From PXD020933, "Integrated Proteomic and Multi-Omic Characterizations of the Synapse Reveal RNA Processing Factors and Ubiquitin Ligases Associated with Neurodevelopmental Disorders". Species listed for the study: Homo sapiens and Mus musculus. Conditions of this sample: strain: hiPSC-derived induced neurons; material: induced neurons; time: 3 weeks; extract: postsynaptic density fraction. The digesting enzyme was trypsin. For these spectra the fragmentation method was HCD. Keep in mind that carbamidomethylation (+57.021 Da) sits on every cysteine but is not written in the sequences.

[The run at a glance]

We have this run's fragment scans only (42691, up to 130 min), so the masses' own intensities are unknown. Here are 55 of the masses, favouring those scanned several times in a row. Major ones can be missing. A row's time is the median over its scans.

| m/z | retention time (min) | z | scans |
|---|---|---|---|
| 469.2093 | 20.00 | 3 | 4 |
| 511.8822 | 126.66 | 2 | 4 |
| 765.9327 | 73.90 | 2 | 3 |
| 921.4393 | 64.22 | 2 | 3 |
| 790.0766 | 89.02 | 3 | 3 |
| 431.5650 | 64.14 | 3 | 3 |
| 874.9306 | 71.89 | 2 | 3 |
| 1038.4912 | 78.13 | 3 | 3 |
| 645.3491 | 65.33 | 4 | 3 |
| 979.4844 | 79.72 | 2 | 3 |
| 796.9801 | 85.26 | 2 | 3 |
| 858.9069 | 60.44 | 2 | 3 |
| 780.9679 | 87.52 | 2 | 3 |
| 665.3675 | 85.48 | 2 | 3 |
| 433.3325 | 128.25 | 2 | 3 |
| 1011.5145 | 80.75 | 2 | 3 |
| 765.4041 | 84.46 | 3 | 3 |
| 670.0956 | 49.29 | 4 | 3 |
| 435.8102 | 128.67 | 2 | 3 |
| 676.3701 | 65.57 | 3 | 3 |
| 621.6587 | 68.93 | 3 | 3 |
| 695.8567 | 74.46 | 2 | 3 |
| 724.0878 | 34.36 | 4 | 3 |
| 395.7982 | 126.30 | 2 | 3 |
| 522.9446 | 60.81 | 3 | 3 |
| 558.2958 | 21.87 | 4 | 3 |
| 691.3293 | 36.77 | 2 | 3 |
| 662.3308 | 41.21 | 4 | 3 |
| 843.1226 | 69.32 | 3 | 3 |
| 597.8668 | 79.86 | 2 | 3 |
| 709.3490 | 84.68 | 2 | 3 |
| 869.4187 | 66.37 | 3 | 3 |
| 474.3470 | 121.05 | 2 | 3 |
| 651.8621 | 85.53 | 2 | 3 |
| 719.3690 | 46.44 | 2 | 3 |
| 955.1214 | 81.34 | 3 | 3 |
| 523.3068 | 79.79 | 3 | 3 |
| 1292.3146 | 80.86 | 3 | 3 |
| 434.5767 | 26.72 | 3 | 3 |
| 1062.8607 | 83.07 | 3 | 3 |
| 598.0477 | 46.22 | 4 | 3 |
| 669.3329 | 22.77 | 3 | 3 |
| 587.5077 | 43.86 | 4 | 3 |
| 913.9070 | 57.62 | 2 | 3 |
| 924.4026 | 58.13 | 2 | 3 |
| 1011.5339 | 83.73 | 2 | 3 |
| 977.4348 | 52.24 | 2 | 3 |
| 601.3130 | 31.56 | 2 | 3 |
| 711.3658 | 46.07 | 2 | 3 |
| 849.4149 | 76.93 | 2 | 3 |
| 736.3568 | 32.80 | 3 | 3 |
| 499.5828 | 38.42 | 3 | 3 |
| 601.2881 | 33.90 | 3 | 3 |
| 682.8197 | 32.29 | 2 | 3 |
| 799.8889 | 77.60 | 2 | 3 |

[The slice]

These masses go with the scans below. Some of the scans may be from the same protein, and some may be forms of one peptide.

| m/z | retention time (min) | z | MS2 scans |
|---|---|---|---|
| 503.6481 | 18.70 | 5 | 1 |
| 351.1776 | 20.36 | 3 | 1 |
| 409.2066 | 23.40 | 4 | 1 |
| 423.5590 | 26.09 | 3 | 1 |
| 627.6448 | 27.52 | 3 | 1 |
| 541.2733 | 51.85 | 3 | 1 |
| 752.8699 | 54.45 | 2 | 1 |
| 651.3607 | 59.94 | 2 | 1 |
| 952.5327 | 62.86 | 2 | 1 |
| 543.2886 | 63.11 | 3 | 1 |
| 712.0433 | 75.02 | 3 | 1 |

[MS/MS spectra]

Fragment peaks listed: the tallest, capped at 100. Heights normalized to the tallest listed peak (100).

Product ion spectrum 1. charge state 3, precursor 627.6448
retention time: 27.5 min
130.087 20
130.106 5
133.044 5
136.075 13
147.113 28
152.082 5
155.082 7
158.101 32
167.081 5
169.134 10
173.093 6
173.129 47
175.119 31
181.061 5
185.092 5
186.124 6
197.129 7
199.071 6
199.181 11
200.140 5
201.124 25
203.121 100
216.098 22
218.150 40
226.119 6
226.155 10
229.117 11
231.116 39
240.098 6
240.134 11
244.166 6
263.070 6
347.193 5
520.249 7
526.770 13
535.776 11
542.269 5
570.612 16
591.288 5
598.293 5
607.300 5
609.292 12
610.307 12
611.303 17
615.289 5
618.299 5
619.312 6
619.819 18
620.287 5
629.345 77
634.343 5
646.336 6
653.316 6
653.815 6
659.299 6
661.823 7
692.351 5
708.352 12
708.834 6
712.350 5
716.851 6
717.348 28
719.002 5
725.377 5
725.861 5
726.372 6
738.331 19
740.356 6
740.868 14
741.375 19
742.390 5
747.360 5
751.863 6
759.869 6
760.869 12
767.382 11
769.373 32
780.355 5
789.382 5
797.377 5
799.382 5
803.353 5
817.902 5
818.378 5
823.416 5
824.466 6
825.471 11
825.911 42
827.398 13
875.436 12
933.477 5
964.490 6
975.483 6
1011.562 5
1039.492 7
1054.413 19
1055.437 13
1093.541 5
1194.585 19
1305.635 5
Matches:
- MVLSQQTEDSKSTVEAK | 0.90
Interpreted peaks: 130.087 (y1-NH3), 147.113 (y1), 200.140 (y2-H2O), 201.124 (y2-NH3), 203.121 (a2), 218.150 (y2), 231.116 (b2), 347.193 (y3), 542.269 (b5-NH3), 615.289 (b11-H2O^2), 634.343 (y6), 653.316 (y12-NH3^2), 653.815 (y12-NH3^2 13C), 659.299 (b12-NH3^2), 661.823 (y12^2), 716.851 (y13-H2O^2), 717.348 (y13-NH3^2), 725.861 (y13^2), 760.869 (y14-NH3^2), 769.373 (y14^2), 825.911 (y15^2), 875.436 (y16^2), 964.490 (y9), 1093.541 (y10), 1194.585 (y11), 1305.635 (y12-NH3)

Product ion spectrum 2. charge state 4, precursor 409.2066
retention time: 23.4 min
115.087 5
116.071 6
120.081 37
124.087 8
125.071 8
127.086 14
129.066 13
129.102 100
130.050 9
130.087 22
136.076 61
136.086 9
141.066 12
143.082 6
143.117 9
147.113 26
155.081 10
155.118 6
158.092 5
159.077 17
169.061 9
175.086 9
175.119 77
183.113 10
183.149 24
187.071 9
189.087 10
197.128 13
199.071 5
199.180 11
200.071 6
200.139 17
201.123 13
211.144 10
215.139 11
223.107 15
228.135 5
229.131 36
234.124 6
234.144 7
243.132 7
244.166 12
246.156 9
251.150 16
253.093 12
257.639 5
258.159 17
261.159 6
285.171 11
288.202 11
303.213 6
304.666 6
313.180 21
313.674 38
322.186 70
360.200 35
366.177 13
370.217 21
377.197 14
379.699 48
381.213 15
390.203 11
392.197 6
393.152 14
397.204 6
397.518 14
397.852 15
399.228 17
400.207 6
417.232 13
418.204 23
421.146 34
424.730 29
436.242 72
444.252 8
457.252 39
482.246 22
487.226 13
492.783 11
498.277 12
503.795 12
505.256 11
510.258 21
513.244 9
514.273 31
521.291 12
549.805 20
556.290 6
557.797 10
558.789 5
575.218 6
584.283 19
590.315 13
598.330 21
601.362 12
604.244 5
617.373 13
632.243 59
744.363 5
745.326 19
Matches:
- EGDHPGGLLDQPSRR | 0.99
Interpreted peaks: 158.092 (y1-NH3), 159.077 (a2), 169.061 (b2-H2O), 175.119 (y1), 187.071 (b2), 228.135 (internal GGL), 258.159 (y4^2), 313.180 (y5-H2O^2), 313.674 (y5-NH3^2), 322.186 (y5^2), 379.699 (y6^2), 421.146 (b4-H2O), 436.242 (y7^2), 492.783 (y8^2), 498.277 (y4-NH3), 521.291 (y9^2), 549.805 (y10^2), 575.218 (b6-H2O), 598.330 (y11^2), 632.243 (b7-H2O), 745.326 (b8-H2O)

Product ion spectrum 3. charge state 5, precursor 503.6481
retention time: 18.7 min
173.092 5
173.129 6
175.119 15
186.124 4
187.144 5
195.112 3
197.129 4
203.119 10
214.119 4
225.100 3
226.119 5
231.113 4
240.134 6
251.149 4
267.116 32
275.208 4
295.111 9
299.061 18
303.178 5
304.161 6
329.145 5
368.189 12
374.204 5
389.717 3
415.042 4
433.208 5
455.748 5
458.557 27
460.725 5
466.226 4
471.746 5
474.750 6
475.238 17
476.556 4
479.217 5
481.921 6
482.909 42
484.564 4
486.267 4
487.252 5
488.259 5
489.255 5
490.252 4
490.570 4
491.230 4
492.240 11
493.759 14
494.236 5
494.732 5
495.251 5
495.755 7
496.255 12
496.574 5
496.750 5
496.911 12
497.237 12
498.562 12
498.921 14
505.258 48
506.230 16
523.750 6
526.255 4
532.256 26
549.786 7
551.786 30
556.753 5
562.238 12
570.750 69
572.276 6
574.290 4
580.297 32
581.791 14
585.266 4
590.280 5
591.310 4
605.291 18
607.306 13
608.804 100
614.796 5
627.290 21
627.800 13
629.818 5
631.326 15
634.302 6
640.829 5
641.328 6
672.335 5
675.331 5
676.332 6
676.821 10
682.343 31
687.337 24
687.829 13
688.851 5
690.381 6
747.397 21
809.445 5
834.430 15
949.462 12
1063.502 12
Matches:
- TKDEHAQSNEIVVNDSGSDNVKK | 0.99
Interpreted peaks: 173.092 (b3^2), 275.208 (y2), 329.145 (internal VND), 374.204 (y7^2), 466.226 (y9-H2O^2), 475.238 (y9^2), 506.230 (b9^2), 532.256 (y10^2), 562.238 (b10-NH3^2), 570.750 (b10^2), 581.791 (y11^2), 627.290 (b11^2), 631.326 (y12^2), 676.821 (b12^2), 690.381 (y6), 747.397 (y7), 834.430 (y8), 949.462 (y9), 1063.502 (y10)

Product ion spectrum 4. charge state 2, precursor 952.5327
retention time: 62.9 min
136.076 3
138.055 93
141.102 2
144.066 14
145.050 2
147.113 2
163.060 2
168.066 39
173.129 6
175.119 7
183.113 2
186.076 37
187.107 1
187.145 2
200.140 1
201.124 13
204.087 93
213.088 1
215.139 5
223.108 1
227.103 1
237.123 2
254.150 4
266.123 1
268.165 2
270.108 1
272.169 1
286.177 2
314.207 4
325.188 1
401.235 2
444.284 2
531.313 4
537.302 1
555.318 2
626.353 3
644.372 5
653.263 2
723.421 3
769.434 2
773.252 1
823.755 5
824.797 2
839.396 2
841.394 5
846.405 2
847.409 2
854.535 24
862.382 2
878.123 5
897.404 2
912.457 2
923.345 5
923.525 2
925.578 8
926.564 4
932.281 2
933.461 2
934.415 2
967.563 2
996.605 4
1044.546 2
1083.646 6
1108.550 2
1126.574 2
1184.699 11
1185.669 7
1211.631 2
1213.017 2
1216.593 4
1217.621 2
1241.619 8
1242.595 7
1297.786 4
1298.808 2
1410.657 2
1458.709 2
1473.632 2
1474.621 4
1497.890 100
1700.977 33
Matches:
- SIITSAAPLISSPLK, carrying O-linked sugar of composition HexNAc2 (+406.159 Da) at an undetermined site | 0.90
Interpreted peaks: 138.055 (HexNAc fragment oxonium), 144.066 (HexNAc fragment oxonium), 147.113 (y1), 168.066 (HexNAc-2H2O oxonium), 173.129 (a2), 183.113 (b2-H2O), 186.076 (HexNAc-H2O oxonium), 187.145 (internal IT-CO), 201.124 (b2), 204.087 (HexNAc oxonium), 215.139 (internal IT), 314.207 (b3), 444.284 (y4), 531.313 (y5), 555.318 (b6-H2O), 626.353 (b7-H2O), 644.372 (b7), 854.535 (y8), 925.578 (y9), 996.605 (y10), 1083.646 (y11), 1184.699 (y12), 1297.786 (y13), 1497.890 (Y0), 1700.977 (Y1)

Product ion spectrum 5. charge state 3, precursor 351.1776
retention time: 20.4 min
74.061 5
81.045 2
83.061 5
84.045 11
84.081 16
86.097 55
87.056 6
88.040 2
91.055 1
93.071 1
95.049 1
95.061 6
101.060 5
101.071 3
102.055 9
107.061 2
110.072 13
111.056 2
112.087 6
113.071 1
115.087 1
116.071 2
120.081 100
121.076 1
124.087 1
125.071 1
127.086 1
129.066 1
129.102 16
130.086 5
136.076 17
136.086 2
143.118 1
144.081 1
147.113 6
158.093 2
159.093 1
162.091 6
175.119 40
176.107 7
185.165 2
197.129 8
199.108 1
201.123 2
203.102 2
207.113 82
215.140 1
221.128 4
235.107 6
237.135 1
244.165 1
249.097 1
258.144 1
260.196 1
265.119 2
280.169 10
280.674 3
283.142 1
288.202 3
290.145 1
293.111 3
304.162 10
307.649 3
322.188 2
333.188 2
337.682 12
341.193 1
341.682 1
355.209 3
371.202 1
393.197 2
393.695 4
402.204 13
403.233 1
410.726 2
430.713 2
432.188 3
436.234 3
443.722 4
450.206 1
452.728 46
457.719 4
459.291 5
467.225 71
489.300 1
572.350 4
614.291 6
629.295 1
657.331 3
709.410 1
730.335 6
Matches:
- FTEDRLDR | 0.99
Interpreted peaks: 74.061 (imm T), 84.045 (imm E-H2O), 86.097 (imm L/I), 88.040 (imm D), 102.055 (imm E), 112.087 (imm R-NH3), 120.081 (imm F), 158.093 (y1-NH3), 175.119 (y1), 221.128 (a2), 280.169 (y4^2), 290.145 (y2), 337.682 (y5^2), 393.197 (y6-H2O^2), 393.695 (y6-NH3^2), 402.204 (y6^2), 403.233 (y3), 443.722 (y7-H2O^2), 452.728 (y7^2), 657.331 (y5-NH3)

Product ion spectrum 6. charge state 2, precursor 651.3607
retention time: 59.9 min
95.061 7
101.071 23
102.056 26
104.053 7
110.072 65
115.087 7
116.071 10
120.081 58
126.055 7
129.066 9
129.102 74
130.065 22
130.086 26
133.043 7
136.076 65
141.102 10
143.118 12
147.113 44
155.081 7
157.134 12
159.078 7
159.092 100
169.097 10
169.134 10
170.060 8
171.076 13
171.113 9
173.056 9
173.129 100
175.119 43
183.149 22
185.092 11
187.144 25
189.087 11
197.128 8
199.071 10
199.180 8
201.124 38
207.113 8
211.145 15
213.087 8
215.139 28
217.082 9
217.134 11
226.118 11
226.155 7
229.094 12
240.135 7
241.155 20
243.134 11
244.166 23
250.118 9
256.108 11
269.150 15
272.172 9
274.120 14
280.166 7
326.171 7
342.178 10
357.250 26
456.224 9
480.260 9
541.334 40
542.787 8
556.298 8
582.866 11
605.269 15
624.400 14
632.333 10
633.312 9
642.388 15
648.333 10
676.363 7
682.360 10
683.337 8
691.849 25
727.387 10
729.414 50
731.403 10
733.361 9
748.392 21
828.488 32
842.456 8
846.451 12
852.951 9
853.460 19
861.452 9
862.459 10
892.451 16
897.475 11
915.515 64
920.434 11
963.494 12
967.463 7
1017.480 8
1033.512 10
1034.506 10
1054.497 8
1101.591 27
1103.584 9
Matches:
- SIWSVSTPSPIK | 0.99
Interpreted peaks: 129.102 (y1-H2O), 130.086 (y1-NH3), 147.113 (y1), 159.092 (imm W), 173.129 (a2), 201.124 (b2), 357.250 (y3), 456.224 (b4-H2O), 541.334 (y5), 542.787 (y10-NH3^2), 642.388 (y6), 729.414 (y7), 828.488 (y8), 915.515 (y9), 1101.591 (y10)

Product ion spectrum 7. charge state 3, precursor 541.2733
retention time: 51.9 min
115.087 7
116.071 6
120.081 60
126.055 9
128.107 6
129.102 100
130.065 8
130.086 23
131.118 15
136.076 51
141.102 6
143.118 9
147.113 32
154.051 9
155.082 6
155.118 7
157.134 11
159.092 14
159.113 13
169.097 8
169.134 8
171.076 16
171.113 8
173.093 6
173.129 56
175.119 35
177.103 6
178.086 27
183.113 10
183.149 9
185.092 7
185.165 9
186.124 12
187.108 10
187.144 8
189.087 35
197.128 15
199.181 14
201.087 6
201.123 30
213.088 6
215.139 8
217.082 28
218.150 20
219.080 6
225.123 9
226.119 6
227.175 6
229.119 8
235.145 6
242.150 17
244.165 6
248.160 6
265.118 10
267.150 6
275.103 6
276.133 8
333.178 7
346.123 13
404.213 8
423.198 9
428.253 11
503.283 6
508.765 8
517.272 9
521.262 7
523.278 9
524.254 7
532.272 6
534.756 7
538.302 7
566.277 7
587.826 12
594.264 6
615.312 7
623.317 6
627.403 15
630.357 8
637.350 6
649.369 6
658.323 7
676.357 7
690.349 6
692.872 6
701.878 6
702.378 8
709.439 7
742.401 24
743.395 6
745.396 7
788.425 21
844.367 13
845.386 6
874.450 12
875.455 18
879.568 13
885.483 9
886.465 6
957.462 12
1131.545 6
Matches:
- LQFFQIGEHTSEGK at M+1 | 0.95
Interpreted peaks: 120.081 (imm F), 129.102 (y1-H2O), 130.086 (y1-NH3), 147.113 (y1), 186.124 (y2-H2O), 187.108 (y2-NH3), 225.123 (b2-NH3), 242.150 (b2), 333.178 (y3), 521.262 (y5), 534.756 (y10-NH3^2), 658.323 (y6), 957.462 (y9)

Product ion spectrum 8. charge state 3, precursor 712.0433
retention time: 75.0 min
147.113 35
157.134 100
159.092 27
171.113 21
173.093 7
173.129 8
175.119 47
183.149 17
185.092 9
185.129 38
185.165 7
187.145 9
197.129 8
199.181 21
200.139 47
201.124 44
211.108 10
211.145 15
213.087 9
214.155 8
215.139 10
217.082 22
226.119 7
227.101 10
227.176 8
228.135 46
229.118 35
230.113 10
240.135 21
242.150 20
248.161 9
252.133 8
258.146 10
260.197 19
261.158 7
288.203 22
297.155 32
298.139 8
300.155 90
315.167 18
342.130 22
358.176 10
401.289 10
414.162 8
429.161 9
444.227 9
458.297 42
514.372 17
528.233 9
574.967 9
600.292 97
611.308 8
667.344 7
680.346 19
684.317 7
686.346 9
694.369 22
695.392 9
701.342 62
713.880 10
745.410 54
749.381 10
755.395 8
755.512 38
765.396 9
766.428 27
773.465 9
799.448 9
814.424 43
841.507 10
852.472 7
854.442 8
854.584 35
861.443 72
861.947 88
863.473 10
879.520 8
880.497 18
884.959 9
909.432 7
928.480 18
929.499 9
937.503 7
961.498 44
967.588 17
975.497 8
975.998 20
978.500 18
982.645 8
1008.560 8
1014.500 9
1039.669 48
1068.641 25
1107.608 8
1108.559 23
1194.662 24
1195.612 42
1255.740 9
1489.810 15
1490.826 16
Matches:
- AIDLPDESVSVQKDFMVLK | 0.99
Interpreted peaks: 147.113 (y1), 157.134 (a2), 185.129 (b2), 260.197 (y2), 297.155 (internal SVQ-H2O), 300.155 (b3), 315.167 (internal SVQ), 342.130 (internal PDE), 429.161 (internal PDES), 528.233 (internal PDESV), 749.381 (b14^2), 861.443 (y15^2), 861.947 (y15^2 13C), 863.473 (y7-NH3), 880.497 (y7), 975.497 (y17^2), 1008.560 (y8), 1108.559 (b11-H2O), 1194.662 (y10)

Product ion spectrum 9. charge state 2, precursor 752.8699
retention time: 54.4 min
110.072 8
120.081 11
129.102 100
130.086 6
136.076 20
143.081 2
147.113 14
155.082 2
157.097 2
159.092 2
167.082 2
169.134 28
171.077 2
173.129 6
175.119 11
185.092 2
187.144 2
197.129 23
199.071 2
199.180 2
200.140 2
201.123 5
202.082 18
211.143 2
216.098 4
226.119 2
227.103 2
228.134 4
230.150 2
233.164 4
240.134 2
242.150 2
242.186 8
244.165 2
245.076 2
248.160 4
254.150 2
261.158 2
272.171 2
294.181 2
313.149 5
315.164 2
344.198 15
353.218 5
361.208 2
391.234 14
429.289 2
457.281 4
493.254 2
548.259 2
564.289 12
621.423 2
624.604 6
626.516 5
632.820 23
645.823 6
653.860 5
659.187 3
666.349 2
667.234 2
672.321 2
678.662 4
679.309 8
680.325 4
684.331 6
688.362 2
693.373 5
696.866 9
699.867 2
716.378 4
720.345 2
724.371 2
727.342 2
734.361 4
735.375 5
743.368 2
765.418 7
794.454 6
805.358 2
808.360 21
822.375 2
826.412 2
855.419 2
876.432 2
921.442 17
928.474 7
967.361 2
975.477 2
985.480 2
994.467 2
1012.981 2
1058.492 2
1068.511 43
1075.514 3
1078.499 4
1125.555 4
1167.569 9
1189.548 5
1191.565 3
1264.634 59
Matches:
- SNINM(+15.99)YSSSLPFK at M+1 | 0.80
Interpreted peaks: 120.081 (imm F), 129.102 (y1-H2O), 130.086 (y1-NH3), 136.076 (imm Y), 147.113 (y1), 202.082 (b2), 294.181 (y2), 315.164 (b3), 391.234 (y3), 765.418 (y7), 928.474 (y8), 1058.492 (y9-NH3), 1075.514 (y9), 1125.555 (y10-CH4SO), 1189.548 (y10)

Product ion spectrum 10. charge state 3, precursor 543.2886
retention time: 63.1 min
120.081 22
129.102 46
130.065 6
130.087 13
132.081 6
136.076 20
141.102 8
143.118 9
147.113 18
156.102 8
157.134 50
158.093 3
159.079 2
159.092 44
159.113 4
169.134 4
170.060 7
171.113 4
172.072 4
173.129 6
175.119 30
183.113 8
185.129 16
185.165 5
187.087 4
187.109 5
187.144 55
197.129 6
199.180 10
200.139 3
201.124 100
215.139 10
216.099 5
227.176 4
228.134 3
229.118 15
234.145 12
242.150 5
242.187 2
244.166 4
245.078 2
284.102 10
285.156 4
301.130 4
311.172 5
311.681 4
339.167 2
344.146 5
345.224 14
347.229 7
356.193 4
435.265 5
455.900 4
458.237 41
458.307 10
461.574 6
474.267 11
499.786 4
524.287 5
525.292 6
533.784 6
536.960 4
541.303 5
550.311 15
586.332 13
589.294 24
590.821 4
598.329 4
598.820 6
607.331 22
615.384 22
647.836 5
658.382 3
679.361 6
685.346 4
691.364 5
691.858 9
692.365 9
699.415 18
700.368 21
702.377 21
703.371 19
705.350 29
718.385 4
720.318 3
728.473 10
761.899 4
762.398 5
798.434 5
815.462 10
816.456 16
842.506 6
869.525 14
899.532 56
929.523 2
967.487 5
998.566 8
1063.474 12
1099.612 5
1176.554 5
Matches:
- DIWNTEGILKPADR | 0.99
Interpreted peaks: 158.093 (y1-NH3), 159.092 (imm W), 175.119 (y1), 201.124 (a2), 229.118 (b2), 285.156 (y5-NH3^2), 435.265 (y8^2), 458.237 (y4), 499.786 (y9^2), 541.303 (y10-H2O^2), 550.311 (y10^2), 586.332 (y5), 598.329 (y11-H2O^2), 598.820 (y11-NH3^2), 607.331 (y11^2), 691.364 (y12-H2O^2), 691.858 (y12-NH3^2), 692.365 (y12-NH3^2 13C), 699.415 (y6), 700.368 (y12^2), 869.525 (y8), 998.566 (y9), 1099.612 (y10)

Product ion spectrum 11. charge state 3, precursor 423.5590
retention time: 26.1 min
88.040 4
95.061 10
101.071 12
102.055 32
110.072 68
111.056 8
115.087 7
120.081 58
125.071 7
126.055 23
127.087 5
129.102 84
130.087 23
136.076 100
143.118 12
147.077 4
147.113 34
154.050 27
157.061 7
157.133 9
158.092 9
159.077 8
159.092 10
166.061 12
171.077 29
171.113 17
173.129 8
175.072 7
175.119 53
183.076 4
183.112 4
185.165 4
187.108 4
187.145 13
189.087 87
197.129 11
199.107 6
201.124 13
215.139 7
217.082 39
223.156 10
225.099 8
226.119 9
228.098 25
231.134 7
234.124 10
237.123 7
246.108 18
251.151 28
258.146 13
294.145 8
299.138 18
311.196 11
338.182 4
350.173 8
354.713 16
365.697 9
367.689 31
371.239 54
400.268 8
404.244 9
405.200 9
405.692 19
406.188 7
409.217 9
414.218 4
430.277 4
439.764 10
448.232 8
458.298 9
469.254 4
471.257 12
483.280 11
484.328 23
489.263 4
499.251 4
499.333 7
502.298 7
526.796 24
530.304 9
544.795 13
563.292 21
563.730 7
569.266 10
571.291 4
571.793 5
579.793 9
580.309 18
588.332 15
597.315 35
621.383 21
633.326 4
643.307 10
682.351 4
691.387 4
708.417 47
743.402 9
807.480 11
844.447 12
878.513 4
Matches:
- SESSAVSHIPVR | 0.99
Interpreted peaks: 102.055 (imm E), 110.072 (imm H), 158.092 (y1-NH3), 175.119 (y1), 189.087 (a2), 217.082 (b2), 228.098 (internal SSA-H2O), 246.108 (internal SSA), 258.146 (internal SAV), 311.196 (y5^2), 338.182 (internal SHI), 354.713 (y6^2), 371.239 (y3), 404.244 (y7^2), 439.764 (y8^2), 483.280 (y9^2), 484.328 (y4), 526.796 (y10^2), 621.383 (y5), 691.387 (y6-NH3), 708.417 (y6), 807.480 (y7), 878.513 (y8)

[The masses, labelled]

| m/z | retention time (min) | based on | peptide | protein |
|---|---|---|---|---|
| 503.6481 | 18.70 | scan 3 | TKDEHAQSNEIVVNDSGSDNVKK | ANK3 |
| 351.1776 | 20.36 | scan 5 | FTEDRLDR | ANK3 |
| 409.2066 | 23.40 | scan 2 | EGDHPGGLLDQPSRR | ANK3 |
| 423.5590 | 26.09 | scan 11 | SESSAVSHIPVR | ANK3 |
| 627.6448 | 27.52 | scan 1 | MVLSQQTEDSKSTVEAK | ANK3 |
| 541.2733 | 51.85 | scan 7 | LQFFQIGEHTSEGK at M+1 | ANK3 |
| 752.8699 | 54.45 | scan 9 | SNINM(+15.99)YSSSLPFK at M+1 (uncertain) | ANK3, if the peptide is right |
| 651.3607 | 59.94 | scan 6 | SIWSVSTPSPIK | ANK3 |
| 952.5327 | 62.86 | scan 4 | SIITSAAPLISSPLK with O-linked sugar of composition HexNAc2 (+406.159 Da) (unlocalised) | ANK3 |
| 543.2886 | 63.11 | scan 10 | DIWNTEGILKPADR | ANK3 |
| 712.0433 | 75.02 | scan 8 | AIDLPDESVSVQKDFMVLK | ANK3 |

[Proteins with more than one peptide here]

- Scans 1, 2, 3, 4, 5, 6, 7, 8, 10 and 11: 10 peptides of Ankyrin-3 (ANK3, Q12955). These scans cover residues 1539-1550, 1662-1676, 2559-2566, 2676-2692, 2770-2811, 2937-2963, 3444-3457 and 3629-3642 of its 4377 residues. Scan 9 may belong here too.